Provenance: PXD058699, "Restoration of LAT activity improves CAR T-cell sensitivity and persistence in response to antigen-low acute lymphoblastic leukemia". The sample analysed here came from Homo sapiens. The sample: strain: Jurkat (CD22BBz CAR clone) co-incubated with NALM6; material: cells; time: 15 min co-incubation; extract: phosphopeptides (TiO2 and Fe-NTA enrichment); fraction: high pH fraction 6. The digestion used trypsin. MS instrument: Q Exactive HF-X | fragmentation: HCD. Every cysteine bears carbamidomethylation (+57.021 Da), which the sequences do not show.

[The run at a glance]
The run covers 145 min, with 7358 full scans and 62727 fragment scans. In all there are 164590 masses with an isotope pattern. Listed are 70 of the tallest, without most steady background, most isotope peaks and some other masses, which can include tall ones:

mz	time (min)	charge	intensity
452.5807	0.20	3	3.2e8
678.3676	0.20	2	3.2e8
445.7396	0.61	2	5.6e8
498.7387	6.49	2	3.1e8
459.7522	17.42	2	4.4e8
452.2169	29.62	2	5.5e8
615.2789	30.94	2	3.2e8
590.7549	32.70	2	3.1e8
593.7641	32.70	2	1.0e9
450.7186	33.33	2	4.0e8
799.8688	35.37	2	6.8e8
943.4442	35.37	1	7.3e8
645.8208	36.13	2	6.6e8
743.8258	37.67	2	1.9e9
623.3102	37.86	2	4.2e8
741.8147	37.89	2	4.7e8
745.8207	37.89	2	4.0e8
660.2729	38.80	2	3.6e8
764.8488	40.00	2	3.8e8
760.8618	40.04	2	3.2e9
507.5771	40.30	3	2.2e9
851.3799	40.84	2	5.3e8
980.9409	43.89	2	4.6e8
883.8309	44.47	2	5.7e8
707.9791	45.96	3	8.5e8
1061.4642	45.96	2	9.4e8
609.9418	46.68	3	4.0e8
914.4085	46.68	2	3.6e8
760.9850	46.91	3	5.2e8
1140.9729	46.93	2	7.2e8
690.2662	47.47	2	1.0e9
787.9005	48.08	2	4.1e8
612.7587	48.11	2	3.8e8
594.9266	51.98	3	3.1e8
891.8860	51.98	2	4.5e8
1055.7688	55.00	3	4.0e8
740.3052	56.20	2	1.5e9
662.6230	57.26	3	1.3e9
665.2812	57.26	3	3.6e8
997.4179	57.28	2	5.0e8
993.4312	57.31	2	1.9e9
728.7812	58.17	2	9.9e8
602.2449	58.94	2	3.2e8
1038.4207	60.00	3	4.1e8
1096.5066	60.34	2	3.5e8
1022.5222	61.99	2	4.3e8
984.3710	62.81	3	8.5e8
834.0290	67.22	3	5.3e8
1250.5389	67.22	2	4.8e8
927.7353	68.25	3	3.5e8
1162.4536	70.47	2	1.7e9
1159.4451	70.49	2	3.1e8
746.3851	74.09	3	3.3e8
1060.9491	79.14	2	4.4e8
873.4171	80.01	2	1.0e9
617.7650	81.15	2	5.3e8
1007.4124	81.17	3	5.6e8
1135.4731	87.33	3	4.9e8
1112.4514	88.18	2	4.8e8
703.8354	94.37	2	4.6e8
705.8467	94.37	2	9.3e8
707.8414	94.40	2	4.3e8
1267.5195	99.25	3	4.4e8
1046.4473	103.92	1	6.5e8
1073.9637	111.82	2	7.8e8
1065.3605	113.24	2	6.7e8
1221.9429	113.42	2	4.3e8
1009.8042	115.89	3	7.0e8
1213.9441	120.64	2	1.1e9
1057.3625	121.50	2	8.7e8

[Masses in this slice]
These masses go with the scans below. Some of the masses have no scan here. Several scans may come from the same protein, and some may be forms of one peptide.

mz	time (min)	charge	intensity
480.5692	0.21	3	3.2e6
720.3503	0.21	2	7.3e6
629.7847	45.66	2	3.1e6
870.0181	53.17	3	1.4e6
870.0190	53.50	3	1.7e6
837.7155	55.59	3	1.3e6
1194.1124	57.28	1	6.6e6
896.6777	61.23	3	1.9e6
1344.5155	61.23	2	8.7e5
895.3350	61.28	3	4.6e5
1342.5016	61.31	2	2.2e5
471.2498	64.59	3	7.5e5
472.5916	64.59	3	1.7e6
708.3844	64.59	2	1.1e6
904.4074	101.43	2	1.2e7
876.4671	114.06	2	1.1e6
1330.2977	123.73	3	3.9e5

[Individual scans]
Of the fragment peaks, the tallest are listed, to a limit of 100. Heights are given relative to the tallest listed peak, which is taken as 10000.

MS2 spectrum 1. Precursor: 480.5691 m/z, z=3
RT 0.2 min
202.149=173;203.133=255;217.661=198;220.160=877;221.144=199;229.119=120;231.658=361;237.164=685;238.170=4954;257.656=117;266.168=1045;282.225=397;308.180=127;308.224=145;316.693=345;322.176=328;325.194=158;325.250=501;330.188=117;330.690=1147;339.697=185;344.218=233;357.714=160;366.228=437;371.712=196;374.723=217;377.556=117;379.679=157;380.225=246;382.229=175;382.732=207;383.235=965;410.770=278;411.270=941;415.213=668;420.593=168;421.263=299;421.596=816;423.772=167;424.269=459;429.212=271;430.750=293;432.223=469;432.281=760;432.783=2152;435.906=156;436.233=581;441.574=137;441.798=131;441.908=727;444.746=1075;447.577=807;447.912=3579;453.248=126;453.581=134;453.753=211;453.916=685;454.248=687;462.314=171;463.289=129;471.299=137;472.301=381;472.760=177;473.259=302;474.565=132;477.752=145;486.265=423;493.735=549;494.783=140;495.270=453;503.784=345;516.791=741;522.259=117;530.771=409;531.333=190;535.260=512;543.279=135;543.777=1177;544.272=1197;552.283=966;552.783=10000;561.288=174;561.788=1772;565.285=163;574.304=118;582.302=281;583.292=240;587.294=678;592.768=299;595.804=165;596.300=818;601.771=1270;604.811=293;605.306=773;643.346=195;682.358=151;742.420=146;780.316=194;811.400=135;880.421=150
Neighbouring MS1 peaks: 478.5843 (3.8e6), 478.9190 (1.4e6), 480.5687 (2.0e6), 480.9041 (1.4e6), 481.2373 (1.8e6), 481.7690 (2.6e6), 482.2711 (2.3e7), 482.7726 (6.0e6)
Best candidate: R[+6.0201]R[+6.0201]HS[+79.9663]EVETDSK[+4.0251]
Reliability: 90%
Other candidates: n/a
Peak labels:
y2: 238.170
y4: 454.248
y5: 583.292
y6: 682.358
y7: 811.400
b2: 325.250
b3: 462.314
b3^2: 231.658
b5^2: 379.679
b6^2: 429.212
b7^2: 493.735
b9^2: 601.771
y2-H2O: 220.160
y2-NH3: 221.144
y4-H2O: 436.233
y8-H3PO4: 880.421
b2-NH3: 308.224
b4-H3PO4: 531.333
b4-H3PO4^2: 266.168
b5-H3PO4^2: 330.690
b6-H3PO4^2: 380.225
b7-H3PO4^2: 444.746
b8-H3PO4^2: 495.270
b9-H3PO4^2: 552.783
b9-H2O^2: 592.768
b10-H3PO4^2: 596.300
p-H3PO4^3: 447.912
p-H2O^3: 474.565
int(EV): 229.119

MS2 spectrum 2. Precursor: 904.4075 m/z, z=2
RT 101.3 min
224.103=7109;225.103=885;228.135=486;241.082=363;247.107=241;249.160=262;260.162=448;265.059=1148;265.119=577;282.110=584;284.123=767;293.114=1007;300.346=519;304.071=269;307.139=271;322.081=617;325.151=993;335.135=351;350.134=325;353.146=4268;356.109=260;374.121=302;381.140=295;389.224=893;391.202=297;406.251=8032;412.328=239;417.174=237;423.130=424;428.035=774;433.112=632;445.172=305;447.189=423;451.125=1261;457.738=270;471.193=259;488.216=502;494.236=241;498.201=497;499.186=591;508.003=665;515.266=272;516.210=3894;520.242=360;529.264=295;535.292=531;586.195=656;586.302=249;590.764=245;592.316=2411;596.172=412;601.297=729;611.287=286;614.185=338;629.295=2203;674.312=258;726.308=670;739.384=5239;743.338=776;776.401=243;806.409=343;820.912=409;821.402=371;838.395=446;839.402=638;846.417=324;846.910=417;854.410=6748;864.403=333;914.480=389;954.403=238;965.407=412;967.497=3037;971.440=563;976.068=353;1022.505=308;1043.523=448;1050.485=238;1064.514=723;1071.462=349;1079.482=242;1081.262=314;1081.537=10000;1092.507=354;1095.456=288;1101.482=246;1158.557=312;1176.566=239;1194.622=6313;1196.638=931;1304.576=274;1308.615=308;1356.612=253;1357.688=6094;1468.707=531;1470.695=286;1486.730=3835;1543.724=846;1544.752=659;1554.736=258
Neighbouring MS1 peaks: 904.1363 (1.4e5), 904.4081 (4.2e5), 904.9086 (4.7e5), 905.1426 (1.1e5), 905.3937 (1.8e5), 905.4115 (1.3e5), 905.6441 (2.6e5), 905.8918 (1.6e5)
Best candidate: S[+79.9663]PGEYINIDFGEPGAR[+6.0201]
Reliability: 99%
Other candidates: n/a
Peak labels:
y4: 406.251
y5: 535.292
y6: 592.316
y7: 739.384
y8: 854.410
y9: 967.497
y10: 1081.537
y11: 1194.622
y12: 1357.688
y13: 1486.730
y15^2: 820.912
b2: 265.059
b3: 322.081
b4: 451.125
b5: 614.185
b8: 954.403
y4-NH3: 389.224
y10-NH3: 1064.514
y13-H2O: 1468.707
b3-H3PO4: 224.103
b3-H2O: 304.071
b4-H3PO4: 353.146
b4-H2O: 433.112
b5-H3PO4: 516.210
b5-H2O: 596.172
b6-H3PO4: 629.295
b7-H3PO4: 743.338
b9-H3PO4: 971.440
b12-H3PO4: 1304.576
a4: 423.130
a5: 586.195
int(IN): 228.135
int(EY-CO): 265.119
int(PGE): 284.123
int(EY): 293.114
int(GEY): 350.134
int(PGEY): 447.189
int(EYIN): 520.242
int(PGEYIN): 674.312

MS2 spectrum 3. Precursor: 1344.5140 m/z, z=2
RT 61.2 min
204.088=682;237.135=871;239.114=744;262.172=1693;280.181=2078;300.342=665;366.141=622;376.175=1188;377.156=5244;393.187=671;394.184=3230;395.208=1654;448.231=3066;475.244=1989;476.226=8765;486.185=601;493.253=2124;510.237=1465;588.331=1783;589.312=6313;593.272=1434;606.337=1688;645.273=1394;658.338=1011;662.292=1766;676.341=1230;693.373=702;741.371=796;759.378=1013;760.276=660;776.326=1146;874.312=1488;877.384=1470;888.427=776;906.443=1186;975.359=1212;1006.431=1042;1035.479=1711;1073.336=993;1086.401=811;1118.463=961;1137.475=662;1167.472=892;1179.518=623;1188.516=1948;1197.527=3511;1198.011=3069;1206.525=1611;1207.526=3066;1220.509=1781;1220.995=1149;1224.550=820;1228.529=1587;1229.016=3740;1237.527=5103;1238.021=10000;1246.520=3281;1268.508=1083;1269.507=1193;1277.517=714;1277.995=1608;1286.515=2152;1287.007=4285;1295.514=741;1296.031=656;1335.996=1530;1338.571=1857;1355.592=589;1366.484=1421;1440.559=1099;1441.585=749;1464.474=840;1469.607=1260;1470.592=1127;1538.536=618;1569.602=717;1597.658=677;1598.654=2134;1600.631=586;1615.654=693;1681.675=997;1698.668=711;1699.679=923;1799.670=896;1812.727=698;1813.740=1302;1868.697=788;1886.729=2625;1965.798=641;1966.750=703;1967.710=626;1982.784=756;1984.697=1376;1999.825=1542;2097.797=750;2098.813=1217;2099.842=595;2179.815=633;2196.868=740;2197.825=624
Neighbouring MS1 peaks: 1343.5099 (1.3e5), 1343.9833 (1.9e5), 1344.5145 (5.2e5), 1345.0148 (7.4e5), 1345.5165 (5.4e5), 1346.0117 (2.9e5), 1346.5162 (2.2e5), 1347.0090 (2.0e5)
Best candidate: QQHVISTEEGDMMETNS[+79.9663]T[+79.9663]DDEK[+4.0251]
Reliability: 99%
Other candidates: n/a
Peak labels:
y2: 280.181
y3: 395.208
y4: 510.237
y8: 1073.336
y11: 1464.474
b3: 394.184
b4: 493.253
b5: 606.337
b6: 693.373
b11: 1224.550
b12: 1355.592
y2-H2O: 262.172
y5-H3PO4: 593.272
y6-H3PO4: 760.276
y7-H3PO4: 874.312
y8-H3PO4: 975.359
y11-H3PO4: 1366.484
y13-H3PO4: 1538.536
y17-H3PO4: 1984.697
y18-H3PO4: 2097.797
y19-H3PO4: 2196.868
b2-H2O: 239.114
b3-H2O: 376.175
b3-NH3: 377.156
b4-H2O: 475.244
b4-NH3: 476.226
b5-H2O: 588.331
b5-NH3: 589.312
b6-NH3: 676.341
b9-NH3: 1035.479
b11-NH3: 1207.526
b12-NH3: 1338.571
b13-NH3: 1469.607
b14-H2O: 1597.658
b14-NH3: 1598.654
b16-NH3: 1813.740
p-H3PO4^2: 1295.514
p-NH3^2: 1335.996
int(HV): 237.135
y18-H3PO4 13C: 2098.813

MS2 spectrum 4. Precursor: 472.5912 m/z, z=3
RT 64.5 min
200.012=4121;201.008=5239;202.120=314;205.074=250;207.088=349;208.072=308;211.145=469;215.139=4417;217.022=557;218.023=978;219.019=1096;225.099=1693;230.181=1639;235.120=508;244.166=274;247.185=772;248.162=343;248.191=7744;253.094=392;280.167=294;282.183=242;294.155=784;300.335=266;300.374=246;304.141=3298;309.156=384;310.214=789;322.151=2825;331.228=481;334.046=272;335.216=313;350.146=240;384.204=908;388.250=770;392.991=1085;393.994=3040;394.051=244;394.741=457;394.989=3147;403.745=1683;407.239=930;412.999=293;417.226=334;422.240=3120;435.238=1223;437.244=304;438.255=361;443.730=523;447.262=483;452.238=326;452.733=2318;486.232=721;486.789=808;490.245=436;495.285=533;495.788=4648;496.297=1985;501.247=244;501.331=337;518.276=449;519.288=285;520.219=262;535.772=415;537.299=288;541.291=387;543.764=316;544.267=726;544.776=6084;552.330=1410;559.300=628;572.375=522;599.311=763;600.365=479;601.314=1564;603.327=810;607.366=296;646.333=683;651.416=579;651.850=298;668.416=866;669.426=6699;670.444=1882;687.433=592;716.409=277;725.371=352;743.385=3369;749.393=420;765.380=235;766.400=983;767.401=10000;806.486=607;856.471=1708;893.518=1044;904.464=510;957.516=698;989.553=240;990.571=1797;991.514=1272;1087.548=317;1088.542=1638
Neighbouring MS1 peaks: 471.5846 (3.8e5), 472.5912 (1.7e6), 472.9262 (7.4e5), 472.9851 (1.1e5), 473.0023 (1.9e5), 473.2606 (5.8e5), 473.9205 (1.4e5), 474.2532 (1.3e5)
Best candidate: ITLPSHPALGT[+79.9663]PK[+4.0251]
Reliability: 99%
Other candidates: n/a
Peak labels:
y2: 248.191
y4: 486.232
y5: 599.311
y7: 767.401
y7^2: 384.204
y8: 904.464
y8^2: 452.733
y10: 1088.542
y10^2: 544.776
y11^2: 601.314
b2: 215.139
y2-H2O: 230.181
y3-H3PO4: 331.228
y4-H3PO4: 388.250
y5-H3PO4: 501.331
y6-H3PO4: 572.375
y7-H3PO4: 669.426
y7-H2O: 749.393
y7-H3PO4^2: 335.216
y8-H3PO4: 806.486
y8-H3PO4^2: 403.745
y8-H2O^2: 443.730
y9-H3PO4: 893.518
y9-H3PO4^2: 447.262
y10-H3PO4: 990.571
y10-H3PO4^2: 495.788
y10-H2O^2: 535.772
y11-H3PO4^2: 552.330
b3-H2O: 310.214
int(SH-H2O): 207.088
int(LP): 211.145
int(SH): 225.099
int(HP): 235.120
int(PAL): 282.183
int(PSH-H2O): 304.141
int(PSH): 322.151
int(LPSH): 435.238
int(PSHPA): 490.245
int(PALGT[+79.9663]): 520.219
int(PSHPAL): 603.327

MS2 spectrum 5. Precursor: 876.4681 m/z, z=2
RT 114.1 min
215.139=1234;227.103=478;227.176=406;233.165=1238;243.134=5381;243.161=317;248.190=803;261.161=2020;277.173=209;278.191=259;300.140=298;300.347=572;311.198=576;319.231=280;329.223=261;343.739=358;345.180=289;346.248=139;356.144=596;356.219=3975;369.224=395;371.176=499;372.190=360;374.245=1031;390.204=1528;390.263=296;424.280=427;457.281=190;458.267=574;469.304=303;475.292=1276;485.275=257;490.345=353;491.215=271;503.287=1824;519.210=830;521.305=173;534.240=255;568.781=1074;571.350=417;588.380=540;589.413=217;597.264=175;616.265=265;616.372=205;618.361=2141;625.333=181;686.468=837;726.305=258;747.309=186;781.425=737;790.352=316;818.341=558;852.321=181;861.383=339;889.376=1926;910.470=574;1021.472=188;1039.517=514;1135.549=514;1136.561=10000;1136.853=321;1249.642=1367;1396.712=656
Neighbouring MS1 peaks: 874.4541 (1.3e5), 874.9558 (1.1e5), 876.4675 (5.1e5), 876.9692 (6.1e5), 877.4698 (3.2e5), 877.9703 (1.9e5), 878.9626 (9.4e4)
Best candidate: LELFLPEEYPMAAPK[+4.0251]
Reliability: 99%
Other candidates: n/a
Peak labels:
y2: 248.190
y3: 319.231
y4: 390.263
y5: 521.305
y6: 618.361
y7: 781.425
y8: 910.470
y9: 1039.517
y10: 1136.561
y10^2: 568.781
y11: 1249.642
y11^2: 625.333
y12: 1396.712
b2: 243.134
b3: 356.219
b4: 503.287
b5: 616.372
b4-H2O: 485.275
a2: 215.139
a4: 475.292
a5: 588.380
int(PE): 227.103
int(LF-CO): 233.165
int(LF): 261.161
int(PMA): 300.140
int(PEE): 356.144
int(PMAA): 371.176
int(ELF-H2O): 372.190
int(LFL): 374.245
int(ELF): 390.204
int(PEEY): 519.210
int(PEEYP): 616.265

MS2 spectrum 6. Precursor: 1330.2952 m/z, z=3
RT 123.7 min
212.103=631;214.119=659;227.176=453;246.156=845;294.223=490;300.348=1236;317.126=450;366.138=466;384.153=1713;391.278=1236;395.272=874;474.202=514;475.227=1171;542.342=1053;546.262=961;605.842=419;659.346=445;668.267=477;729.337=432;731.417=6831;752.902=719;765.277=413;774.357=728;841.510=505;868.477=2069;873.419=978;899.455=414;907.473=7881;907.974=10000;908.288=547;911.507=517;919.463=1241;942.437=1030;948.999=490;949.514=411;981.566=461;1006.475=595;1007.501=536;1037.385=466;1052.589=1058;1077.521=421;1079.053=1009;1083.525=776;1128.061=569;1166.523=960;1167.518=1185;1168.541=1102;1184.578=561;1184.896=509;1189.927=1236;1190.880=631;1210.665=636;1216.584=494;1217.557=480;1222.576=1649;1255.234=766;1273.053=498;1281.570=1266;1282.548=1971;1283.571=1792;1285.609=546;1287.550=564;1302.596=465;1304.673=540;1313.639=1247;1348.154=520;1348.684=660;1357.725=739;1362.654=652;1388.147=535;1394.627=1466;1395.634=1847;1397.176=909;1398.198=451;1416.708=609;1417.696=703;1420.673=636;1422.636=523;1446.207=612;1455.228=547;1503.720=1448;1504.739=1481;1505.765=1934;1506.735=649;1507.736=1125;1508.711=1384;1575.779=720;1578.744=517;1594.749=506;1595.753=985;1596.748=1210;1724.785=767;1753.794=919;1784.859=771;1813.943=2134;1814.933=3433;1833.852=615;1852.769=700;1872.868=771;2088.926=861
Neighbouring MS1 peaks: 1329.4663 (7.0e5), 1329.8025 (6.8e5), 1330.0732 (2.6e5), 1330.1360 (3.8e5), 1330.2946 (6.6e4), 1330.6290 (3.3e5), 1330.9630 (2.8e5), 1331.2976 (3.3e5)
Best candidate: LLPNGDYLNVS[+79.9663]PSDAVTTGT[+79.9663]PPDFFSAALHPGGEPLR[+6.0201]
Reliability: 30%
Other candidates: LLPNGDYLNVS[+79.9663]PS[+79.9663]DAVTTGTPPDFFSAALHPGGEPLR[+6.0201], 15%; LLPNGDYLNVS[+79.9663]PSDAVT[+79.9663]TGTPPDFFSAALHPGGEPLR[+6.0201], 10%; LLPNGDYLNVS[+79.9663]PSDAVTT[+79.9663]GTPPDFFSAALHPGGEPLR[+6.0201], 10%
Peak labels for the leading candidate:
y2: 294.223
y3: 391.278
y7: 731.417
y8: 868.477
y9: 981.566
y10: 1052.589
y12: 1210.665
y12^2: 605.842
y13: 1357.725
y14^2: 752.902
y17: 1813.943
y17^2: 907.473
y25^2: 1313.639
b2: 227.176
y18-H3PO4^2: 948.999
y22-H3PO4^2: 1128.061
y22-NH3^2: 1168.541
y28-H3PO4^2: 1446.207
y35-H2O^2: 1872.868
int(PGG): 212.103
int(PNGD): 384.153
y17^2 13C: 907.974
y17 13C: 1814.933

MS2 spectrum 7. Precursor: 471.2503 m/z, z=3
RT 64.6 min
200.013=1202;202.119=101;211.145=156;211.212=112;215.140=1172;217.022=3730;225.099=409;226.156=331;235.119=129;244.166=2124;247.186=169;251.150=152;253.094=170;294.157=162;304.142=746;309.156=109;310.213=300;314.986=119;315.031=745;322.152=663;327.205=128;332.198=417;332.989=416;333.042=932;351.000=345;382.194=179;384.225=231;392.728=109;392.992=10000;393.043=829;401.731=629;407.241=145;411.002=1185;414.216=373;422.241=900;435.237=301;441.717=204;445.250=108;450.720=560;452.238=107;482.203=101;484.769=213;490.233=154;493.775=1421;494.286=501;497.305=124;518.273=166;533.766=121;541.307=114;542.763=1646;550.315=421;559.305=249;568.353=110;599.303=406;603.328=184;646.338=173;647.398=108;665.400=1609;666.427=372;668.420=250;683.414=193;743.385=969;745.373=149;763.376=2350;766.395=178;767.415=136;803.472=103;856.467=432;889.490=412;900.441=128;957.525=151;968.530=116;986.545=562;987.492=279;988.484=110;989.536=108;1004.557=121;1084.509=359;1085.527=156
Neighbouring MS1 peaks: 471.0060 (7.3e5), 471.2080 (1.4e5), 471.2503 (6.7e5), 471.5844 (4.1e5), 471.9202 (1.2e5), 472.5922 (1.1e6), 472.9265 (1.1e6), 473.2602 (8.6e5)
Relative to scan 4, the neutral mass is about 4.02 Da lighter. Recurring here: that scan's b2. Moved by the same mass, divided by the ion's charge: that scan's y2 to 244.166, y4 to 482.203, y7 to 763.376, y7^2 to 382.194, y8 to 900.441.
Best candidate: ITLPSHPALGT[+79.9663]PK
Reliability: 99%
Other candidates: n/a
Peak labels:
y2: 244.166
y4: 482.203
y7: 763.376
y7^2: 382.194
y8: 900.441
y8^2: 450.720
y10: 1084.509
y10^2: 542.763
y11^2: 599.303
b2: 215.140
b10^2: 494.286
y2-H2O: 226.156
y3-H3PO4: 327.205
y4-H3PO4: 384.225
y5-H3PO4: 497.305
y6-H3PO4: 568.353
y7-H3PO4: 665.400
y7-H2O: 745.373
y8-H3PO4^2: 401.731
y8-H2O^2: 441.717
y9-H3PO4: 889.490
y9-H3PO4^2: 445.250
y10-H3PO4: 986.545
y10-H3PO4^2: 493.775
y11-H3PO4^2: 550.315
b3-H2O: 310.213
int(PSH-H2O): 304.142
int(PSH): 322.152
int(LPSH): 435.237
int(PSHPAL): 603.328

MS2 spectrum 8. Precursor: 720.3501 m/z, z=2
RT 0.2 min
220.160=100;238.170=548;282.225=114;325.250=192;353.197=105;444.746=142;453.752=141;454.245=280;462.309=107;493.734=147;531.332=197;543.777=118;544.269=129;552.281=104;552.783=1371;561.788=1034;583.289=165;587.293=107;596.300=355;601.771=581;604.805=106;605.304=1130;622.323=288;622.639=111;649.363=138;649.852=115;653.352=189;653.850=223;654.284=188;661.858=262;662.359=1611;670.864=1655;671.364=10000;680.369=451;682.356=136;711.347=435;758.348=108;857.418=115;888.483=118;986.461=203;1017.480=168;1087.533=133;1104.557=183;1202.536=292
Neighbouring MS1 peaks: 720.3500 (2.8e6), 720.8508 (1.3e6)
Same neutral mass as scan 1, at another charge and at about the same time. The peaks in common include that scan's b2, b3, b7^2, b9^2, y2, y4, y5 and y6.
Best candidate: R[+6.0201]R[+6.0201]HS[+79.9663]EVETDSK[+4.0251]
Reliability: 90%
Other candidates: n/a
Peak labels:
y2: 238.170
y3: 353.197
y4: 454.245
y5: 583.289
y6: 682.356
b2: 325.250
b3: 462.309
b5: 758.348
b6: 857.418
b7: 986.461
b7^2: 493.734
b9: 1202.536
b9^2: 601.771
y2-H2O: 220.160
y9-H3PO4: 1017.480
b4-H3PO4: 531.332
b7-H3PO4: 888.483
b7-H3PO4^2: 444.746
b9-H3PO4: 1104.557
b9-H3PO4^2: 552.783
b10-H3PO4^2: 596.300
p-H3PO4^2: 671.364
p-H2O^2: 711.347

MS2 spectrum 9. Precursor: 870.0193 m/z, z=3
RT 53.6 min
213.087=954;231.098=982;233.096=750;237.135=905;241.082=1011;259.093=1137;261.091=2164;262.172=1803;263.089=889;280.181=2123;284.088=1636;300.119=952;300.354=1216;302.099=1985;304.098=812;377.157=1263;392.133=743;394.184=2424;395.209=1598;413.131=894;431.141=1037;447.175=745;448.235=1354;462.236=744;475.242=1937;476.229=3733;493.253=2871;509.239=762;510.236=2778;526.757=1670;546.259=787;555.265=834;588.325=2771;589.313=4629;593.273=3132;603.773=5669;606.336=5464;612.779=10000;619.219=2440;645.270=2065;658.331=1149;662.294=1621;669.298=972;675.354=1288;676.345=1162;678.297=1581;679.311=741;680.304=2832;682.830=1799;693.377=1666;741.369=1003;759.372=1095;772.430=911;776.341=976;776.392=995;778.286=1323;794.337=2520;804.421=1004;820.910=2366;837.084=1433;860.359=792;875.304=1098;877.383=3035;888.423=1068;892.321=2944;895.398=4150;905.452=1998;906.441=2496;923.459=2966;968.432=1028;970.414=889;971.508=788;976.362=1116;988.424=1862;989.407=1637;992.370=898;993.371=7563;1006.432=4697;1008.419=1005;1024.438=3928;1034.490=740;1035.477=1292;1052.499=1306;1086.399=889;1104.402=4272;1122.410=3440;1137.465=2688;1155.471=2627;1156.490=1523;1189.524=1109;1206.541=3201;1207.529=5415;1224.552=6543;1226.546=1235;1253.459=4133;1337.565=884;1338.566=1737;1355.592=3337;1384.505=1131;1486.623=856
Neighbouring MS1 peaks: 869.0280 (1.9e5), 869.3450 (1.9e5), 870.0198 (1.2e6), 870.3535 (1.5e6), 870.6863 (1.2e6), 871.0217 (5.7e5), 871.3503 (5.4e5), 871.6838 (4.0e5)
Relative to scan 3, the neutral mass is about 79.98 Da lighter. The peaks in common include that scan's b3, b4, b5, b11, b12, y2, y3 and y4. Shifted by that mass: that scan's y8 to 993.371, y11 to 1384.505.
Best candidate: QQHVISTEEGDMMETNST[+79.9663]DDEK[+4.0251]
Reliability: 75%
Other candidates: QQHVISTEEGDMMETNS[+79.9663]TDDEK[+4.0251], 20%
Peak labels for the leading candidate:
y2: 280.181
y3: 395.209
y4: 510.236
y6: 778.286
y7: 892.321
y8: 993.371
y9: 1122.410
y10: 1253.459
y11: 1384.505
b3: 394.184
b4: 493.253
b5: 606.336
b8: 923.459
b8^2: 462.236
b9: 1052.499
b9^2: 526.757
b10^2: 555.265
b11: 1224.552
b11^2: 612.779
b12: 1355.592
b12^2: 678.297
b13: 1486.623
y2-H2O: 262.172
y5-H3PO4: 593.273
y6-H3PO4: 680.304
y7-NH3: 875.304
y8-H3PO4: 895.398
y9-H3PO4: 1024.438
y9-H2O: 1104.402
y10-H3PO4: 1155.471
b3-NH3: 377.157
b4-H2O: 475.242
b4-NH3: 476.229
b5-H2O: 588.325
b5-NH3: 589.313
b6-H2O: 675.354
b6-NH3: 676.345
b8-H2O: 905.452
b8-NH3: 906.441
b9-H2O: 1034.490
b9-NH3: 1035.477
b10-H2O^2: 546.259
b11-H2O: 1206.541
b11-NH3: 1207.529
b11-H2O^2: 603.773
b12-NH3: 1338.566
b12-H2O^2: 669.298
int(TE-H2O): 213.087
int(TE): 231.098
int(ME-CO): 233.096
int(HV): 237.135
int(EE-H2O): 241.082
int(EE): 259.093
int(ME): 261.091
int(MM): 263.089
int(EGD-H2O): 284.088
int(EGD): 302.099
int(GDM): 304.098
int(MME): 392.133
int(EEGD): 431.141
int(STEE): 447.175

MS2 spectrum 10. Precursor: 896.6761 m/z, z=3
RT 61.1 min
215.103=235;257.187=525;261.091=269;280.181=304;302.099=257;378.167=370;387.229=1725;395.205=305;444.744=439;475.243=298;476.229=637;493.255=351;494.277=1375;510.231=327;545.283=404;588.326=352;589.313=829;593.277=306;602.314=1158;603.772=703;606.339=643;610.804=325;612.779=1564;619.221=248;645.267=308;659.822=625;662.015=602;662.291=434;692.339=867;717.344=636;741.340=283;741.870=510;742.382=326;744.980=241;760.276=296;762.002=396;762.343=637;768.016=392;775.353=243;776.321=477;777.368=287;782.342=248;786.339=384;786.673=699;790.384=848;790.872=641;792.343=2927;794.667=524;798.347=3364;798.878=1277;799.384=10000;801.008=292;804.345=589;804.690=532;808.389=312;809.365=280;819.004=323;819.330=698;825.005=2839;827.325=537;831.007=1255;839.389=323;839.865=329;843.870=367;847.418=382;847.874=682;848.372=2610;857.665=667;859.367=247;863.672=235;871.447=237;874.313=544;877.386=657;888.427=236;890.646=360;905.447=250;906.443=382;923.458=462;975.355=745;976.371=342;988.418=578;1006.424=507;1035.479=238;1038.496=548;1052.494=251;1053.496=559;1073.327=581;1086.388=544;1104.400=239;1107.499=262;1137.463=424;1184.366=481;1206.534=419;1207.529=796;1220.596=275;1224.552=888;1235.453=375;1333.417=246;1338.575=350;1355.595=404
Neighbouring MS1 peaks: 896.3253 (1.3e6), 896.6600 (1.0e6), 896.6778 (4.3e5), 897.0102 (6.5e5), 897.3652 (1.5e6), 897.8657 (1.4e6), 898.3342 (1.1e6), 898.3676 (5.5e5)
Same neutral mass as scan 3, at another charge and at about the same time. Shared peaks include that scan's b4, b5, b11, b12, y2, y3, y4 and y8.
Best candidate: QQHVISTEEGDMMETNS[+79.9663]T[+79.9663]DDEK[+4.0251]
Reliability: 98%
Other candidates: n/a
Peak labels:
y2: 280.181
y3: 395.205
y4: 510.231
y8: 1073.327
y10: 1333.417
b4: 493.255
b5: 606.339
b8: 923.458
b9: 1052.494
b11: 1224.552
b11^2: 612.779
b12: 1355.595
y5-H3PO4: 593.277
y6-H3PO4: 760.276
y7-H3PO4: 874.313
y8-H3PO4: 975.355
y9-H3PO4: 1104.400
y9-H2O: 1184.366
y10-H3PO4: 1235.453
b4-H2O: 475.243
b4-NH3: 476.229
b5-H2O: 588.326
b5-NH3: 589.313
b8-H2O: 905.447
b8-NH3: 906.443
b9-NH3: 1035.479
b11-H2O: 1206.534
b11-NH3: 1207.529
b11-H2O^2: 603.772
b12-NH3: 1338.575
int(EGD): 302.099

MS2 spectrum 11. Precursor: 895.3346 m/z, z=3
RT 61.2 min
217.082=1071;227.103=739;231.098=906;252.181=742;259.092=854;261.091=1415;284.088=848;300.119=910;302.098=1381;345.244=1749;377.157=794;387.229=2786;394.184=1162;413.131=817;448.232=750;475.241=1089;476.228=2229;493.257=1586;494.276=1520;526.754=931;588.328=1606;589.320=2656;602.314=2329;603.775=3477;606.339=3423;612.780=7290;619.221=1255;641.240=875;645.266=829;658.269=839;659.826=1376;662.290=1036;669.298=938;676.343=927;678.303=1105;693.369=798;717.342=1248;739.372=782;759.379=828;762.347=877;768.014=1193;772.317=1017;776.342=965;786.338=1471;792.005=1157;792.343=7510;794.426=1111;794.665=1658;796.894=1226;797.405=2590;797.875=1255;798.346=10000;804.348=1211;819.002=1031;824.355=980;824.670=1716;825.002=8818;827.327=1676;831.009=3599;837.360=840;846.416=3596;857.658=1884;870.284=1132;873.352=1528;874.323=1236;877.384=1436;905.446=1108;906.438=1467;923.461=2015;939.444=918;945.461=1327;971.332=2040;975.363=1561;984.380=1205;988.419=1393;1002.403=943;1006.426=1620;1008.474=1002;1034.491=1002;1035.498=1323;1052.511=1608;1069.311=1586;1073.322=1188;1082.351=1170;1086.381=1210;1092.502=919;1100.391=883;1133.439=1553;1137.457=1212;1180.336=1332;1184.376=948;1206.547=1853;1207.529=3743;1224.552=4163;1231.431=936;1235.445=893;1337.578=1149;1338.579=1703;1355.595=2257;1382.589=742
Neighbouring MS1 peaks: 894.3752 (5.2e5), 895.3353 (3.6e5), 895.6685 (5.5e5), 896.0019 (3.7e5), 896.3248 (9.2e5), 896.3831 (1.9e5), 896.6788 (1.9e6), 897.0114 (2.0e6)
Against scan 10, the neutral mass is about 4.02 Da lighter. The peaks in common include scan 10's b4, b5, b8, b9, b11, b11^2 and b12. Shifted by that mass: scan 10's y8 to 1069.311.
Best candidate: QQHVISTEEGDMMETNS[+79.9663]T[+79.9663]DDEK
Reliability: 90%
Other candidates: n/a
Peak labels:
y8: 1069.311
b3: 394.184
b4: 493.257
b5: 606.339
b6: 693.369
b7: 794.426
b8: 923.461
b9: 1052.511
b9^2: 526.754
b11: 1224.552
b11^2: 612.780
b12: 1355.595
b12^2: 678.303
y7-H3PO4: 870.284
y8-H3PO4: 971.332
y9-H3PO4: 1100.391
y9-H2O: 1180.336
y10-H3PO4: 1231.431
b3-NH3: 377.157
b4-H2O: 475.241
b4-NH3: 476.228
b5-H2O: 588.328
b5-NH3: 589.320
b6-NH3: 676.343
b8-H2O: 905.446
b8-NH3: 906.438
b9-H2O: 1034.491
b10-NH3: 1092.502
b11-H2O: 1206.547
b11-NH3: 1207.529
b11-H2O^2: 603.775
b12-H2O: 1337.578
b12-NH3: 1338.579
b12-H2O^2: 669.298
int(EGD-H2O): 284.088
int(EGD): 302.098

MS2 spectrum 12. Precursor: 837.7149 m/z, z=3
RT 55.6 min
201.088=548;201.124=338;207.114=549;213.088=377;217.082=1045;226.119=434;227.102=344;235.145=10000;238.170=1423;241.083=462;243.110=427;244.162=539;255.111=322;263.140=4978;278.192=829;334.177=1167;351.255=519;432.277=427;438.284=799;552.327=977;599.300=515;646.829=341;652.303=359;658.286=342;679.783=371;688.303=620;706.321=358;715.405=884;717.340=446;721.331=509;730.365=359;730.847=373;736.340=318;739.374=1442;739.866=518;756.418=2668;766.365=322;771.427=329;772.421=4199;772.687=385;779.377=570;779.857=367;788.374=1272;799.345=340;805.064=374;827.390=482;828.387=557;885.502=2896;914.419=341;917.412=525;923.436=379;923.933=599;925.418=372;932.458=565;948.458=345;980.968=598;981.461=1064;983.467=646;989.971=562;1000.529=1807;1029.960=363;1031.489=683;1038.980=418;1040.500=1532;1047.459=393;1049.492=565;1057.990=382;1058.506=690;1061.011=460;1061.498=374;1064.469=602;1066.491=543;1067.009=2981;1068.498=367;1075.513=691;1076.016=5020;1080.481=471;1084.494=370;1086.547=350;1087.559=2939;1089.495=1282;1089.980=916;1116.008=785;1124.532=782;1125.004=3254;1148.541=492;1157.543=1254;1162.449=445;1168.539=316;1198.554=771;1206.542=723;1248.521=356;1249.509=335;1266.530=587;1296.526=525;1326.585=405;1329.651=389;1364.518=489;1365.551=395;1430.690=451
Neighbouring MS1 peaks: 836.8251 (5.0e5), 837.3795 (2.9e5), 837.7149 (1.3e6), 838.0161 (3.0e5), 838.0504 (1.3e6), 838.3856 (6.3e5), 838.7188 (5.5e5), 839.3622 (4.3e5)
Best candidate: VYATDDR[+6.0201]SS[+79.9663]TGGQSDLGYNSLSK[+4.0251]
Reliability: 55%
Other candidates: VYATDDR[+6.0201]S[+79.9663]STGGQSDLGYNSLSK[+4.0251], 25%; VYATDDR[+6.0201]SST[+79.9663]GGQSDLGYNSLSK[+4.0251], 15%
Peak labels for the leading candidate:
y2: 238.170
y3: 351.255
y4: 438.284
y5: 552.327
y6: 715.405
y7: 772.421
y8: 885.502
y9: 1000.529
y10: 1087.559
y13: 1329.651
y14: 1430.690
y15^2: 799.345
y17^2: 923.933
y18^2: 981.461
y19^2: 1038.980
y20^2: 1089.495
y21^2: 1125.004
y22^2: 1206.542
b2: 263.140
b3: 334.177
b7: 827.390
b8: 914.419
b12: 1296.526
y11-H2O^2: 599.300
y18-H3PO4^2: 932.458
y19-H3PO4^2: 989.971
y19-H2O^2: 1029.960
y20-H3PO4^2: 1040.500
y20-H2O^2: 1080.481
y21-H3PO4^2: 1076.016
y21-H2O^2: 1116.008
y22-H3PO4^2: 1157.543
b9-H3PO4: 983.467
b10-H3PO4: 1084.494
b12-H3PO4: 1198.554
b13-H3PO4: 1326.585
a2: 235.145
p-H3PO4^3: 805.064
int(SL): 201.124
int(TD): 217.082
int(GGQ): 243.110

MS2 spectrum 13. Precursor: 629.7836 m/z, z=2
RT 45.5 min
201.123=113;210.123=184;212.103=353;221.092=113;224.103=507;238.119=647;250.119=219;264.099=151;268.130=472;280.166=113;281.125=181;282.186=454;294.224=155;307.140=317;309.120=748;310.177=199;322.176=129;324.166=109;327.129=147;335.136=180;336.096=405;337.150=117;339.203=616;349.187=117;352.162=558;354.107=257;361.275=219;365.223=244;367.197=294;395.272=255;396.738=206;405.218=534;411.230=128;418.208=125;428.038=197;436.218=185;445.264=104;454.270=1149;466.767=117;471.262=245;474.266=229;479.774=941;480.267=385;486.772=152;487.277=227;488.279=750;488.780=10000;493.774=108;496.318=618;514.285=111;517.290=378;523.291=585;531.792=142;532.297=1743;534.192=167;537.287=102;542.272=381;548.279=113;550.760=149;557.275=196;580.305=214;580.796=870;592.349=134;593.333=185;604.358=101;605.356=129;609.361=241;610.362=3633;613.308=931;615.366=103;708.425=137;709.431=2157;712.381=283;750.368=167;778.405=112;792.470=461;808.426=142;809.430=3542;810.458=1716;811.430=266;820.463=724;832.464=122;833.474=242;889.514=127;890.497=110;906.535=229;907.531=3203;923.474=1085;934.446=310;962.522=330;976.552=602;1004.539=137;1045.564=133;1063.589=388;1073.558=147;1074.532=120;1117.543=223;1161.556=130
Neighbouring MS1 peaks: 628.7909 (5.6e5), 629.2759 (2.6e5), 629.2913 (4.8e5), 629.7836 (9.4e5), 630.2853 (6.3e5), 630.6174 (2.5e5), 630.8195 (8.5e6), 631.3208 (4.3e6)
Best candidate: AS[+79.9663]PNPVAMETR[+6.0201]
Reliability: 99%
Other candidates: n/a
Peak labels:
y2: 282.186
y3: 411.230
y4: 542.272
y5: 613.308
y6: 712.381
y7: 809.430
y7^2: 405.218
y8: 923.474
b3: 336.096
b3-H3PO4: 238.119
b4-H3PO4: 352.162
b6-H3PO4: 548.279
b8-H3PO4: 750.368
p-H3PO4^2: 580.796

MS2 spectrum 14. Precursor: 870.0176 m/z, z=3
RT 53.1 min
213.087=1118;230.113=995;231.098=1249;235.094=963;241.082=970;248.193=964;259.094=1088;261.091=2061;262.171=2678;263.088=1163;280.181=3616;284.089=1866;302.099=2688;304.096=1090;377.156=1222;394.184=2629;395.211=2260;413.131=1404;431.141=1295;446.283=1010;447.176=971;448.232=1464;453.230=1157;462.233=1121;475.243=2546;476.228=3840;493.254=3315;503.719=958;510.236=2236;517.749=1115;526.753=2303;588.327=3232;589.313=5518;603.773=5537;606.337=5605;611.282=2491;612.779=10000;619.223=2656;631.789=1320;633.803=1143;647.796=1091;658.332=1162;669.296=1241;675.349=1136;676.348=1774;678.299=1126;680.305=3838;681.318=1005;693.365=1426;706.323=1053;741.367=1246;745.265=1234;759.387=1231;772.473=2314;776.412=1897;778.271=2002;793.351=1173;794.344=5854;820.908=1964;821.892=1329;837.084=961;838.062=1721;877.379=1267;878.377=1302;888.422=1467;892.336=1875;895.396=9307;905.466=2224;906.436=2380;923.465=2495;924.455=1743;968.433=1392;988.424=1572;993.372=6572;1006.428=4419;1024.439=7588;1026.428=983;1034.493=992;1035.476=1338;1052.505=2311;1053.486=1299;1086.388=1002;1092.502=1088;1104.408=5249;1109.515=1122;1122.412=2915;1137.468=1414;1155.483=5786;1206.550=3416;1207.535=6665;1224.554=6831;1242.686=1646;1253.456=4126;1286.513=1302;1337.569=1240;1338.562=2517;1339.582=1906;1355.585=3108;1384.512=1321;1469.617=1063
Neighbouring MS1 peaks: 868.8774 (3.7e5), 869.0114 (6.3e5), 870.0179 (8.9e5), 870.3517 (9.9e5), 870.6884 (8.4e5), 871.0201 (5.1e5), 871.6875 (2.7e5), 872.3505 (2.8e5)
Against scan 10, this peptide measures about 79.98 Da lighter. Recurring here: scan 10's b8, b9, b11, b11^2, b12, y2, y3 and y4. Moved by the same mass: that scan's y8 to 993.372, y10 to 1253.456.
Best candidate: QQHVISTEEGDMMETNS[+79.9663]TDDEK[+4.0251]
Reliability: 95%
Other candidates: n/a
Peak labels:
y2: 280.181
y3: 395.211
y4: 510.236
y5: 611.282
y6: 778.271
y7: 892.336
y8: 993.372
y9: 1122.412
y10: 1253.456
y11: 1384.512
b3: 394.184
b4: 493.254
b5: 606.337
b6: 693.365
b8: 923.465
b8^2: 462.233
b9: 1052.505
b9^2: 526.753
b10: 1109.515
b11: 1224.554
b11^2: 612.779
b12: 1355.585
b12^2: 678.299
y2-H2O: 262.171
y6-H3PO4: 680.305
y7-H3PO4: 794.344
y8-H3PO4: 895.396
y9-H3PO4: 1024.439
y9-H2O: 1104.408
y10-H3PO4: 1155.483
y11-H3PO4: 1286.513
b3-NH3: 377.156
b4-H2O: 475.243
b4-NH3: 476.228
b5-H2O: 588.327
b5-NH3: 589.313
b6-H2O: 675.349
b6-NH3: 676.348
b7-H2O: 776.412
b8-NH3: 906.436
b8-H2O^2: 453.230
b9-H2O: 1034.493
b9-NH3: 1035.476
b9-H2O^2: 517.749
b10-NH3: 1092.502
b11-H2O: 1206.550
b11-NH3: 1207.535
b11-H2O^2: 603.773
b12-H2O: 1337.569
b12-NH3: 1338.562
b12-H2O^2: 669.296
b13-NH3: 1469.617
int(TE-H2O): 213.087
int(TE): 231.098
int(MM-CO): 235.094
int(EE-H2O): 241.082
int(EE): 259.094
int(ME): 261.091
int(MM): 263.088
int(EGD-H2O): 284.089
int(EGD): 302.099
int(GDM): 304.096
int(EEGD): 431.141
int(STEE): 447.176

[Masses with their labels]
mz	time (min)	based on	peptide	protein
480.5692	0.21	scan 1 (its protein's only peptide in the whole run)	R[+6.0201]R[+6.0201]HS[+79.9663]EVETDSK[+4.0251]	LYAR (rests on one peptide)
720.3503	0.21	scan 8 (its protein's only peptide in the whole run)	R[+6.0201]R[+6.0201]HS[+79.9663]EVETDSK[+4.0251]	LYAR (rests on one peptide)
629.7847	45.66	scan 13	AS[+79.9663]PNPVAMETR[+6.0201]	SAP130
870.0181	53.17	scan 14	QQHVISTEEGDMMETNS[+79.9663]TDDEK[+4.0251]	SAP130
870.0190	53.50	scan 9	QQHVISTEEGDMMETNST[+79.9663]DDEK[+4.0251] (site uncertain)	SAP130
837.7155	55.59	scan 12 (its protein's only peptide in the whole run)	VYATDDR[+6.0201]SS[+79.9663]TGGQSDLGYNSLSK[+4.0251] (site uncertain)	DENND4A (rests on one peptide)
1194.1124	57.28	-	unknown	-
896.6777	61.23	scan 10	QQHVISTEEGDMMETNS[+79.9663]T[+79.9663]DDEK[+4.0251]	SAP130
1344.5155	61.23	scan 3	QQHVISTEEGDMMETNS[+79.9663]T[+79.9663]DDEK[+4.0251]	SAP130
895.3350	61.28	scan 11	QQHVISTEEGDMMETNS[+79.9663]T[+79.9663]DDEK	SAP130
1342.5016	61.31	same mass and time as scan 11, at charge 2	QQHVISTEEGDMMETNS[+79.9663]T[+79.9663]DDEK	SAP130
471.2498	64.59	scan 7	ITLPSHPALGT[+79.9663]PK	SAP130
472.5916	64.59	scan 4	ITLPSHPALGT[+79.9663]PK[+4.0251]	SAP130
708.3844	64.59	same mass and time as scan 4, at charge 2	ITLPSHPALGT[+79.9663]PK[+4.0251]	SAP130
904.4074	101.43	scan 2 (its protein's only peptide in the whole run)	S[+79.9663]PGEYINIDFGEPGAR[+6.0201]	IRS2 (rests on one peptide)
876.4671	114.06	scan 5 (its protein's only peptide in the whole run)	LELFLPEEYPMAAPK[+4.0251]	UBE2N (rests on one peptide)
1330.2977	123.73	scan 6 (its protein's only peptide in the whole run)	LLPNGDYLNVS[+79.9663]PSDAVTTGT[+79.9663]PPDFFSAALHPGGEPLR[+6.0201] (only a guess)	IRS2, if the peptide is right (rests on one peptide)

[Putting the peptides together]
- Scans 3, 4, 7, 9, 10, 11, 13 and 14: 3 peptides of Histone deacetylase complex subunit SAP130 (SAP130, Q9H0E3). These scans cover residues 345-357, 464-474 and 839-860 of its 1048 residues.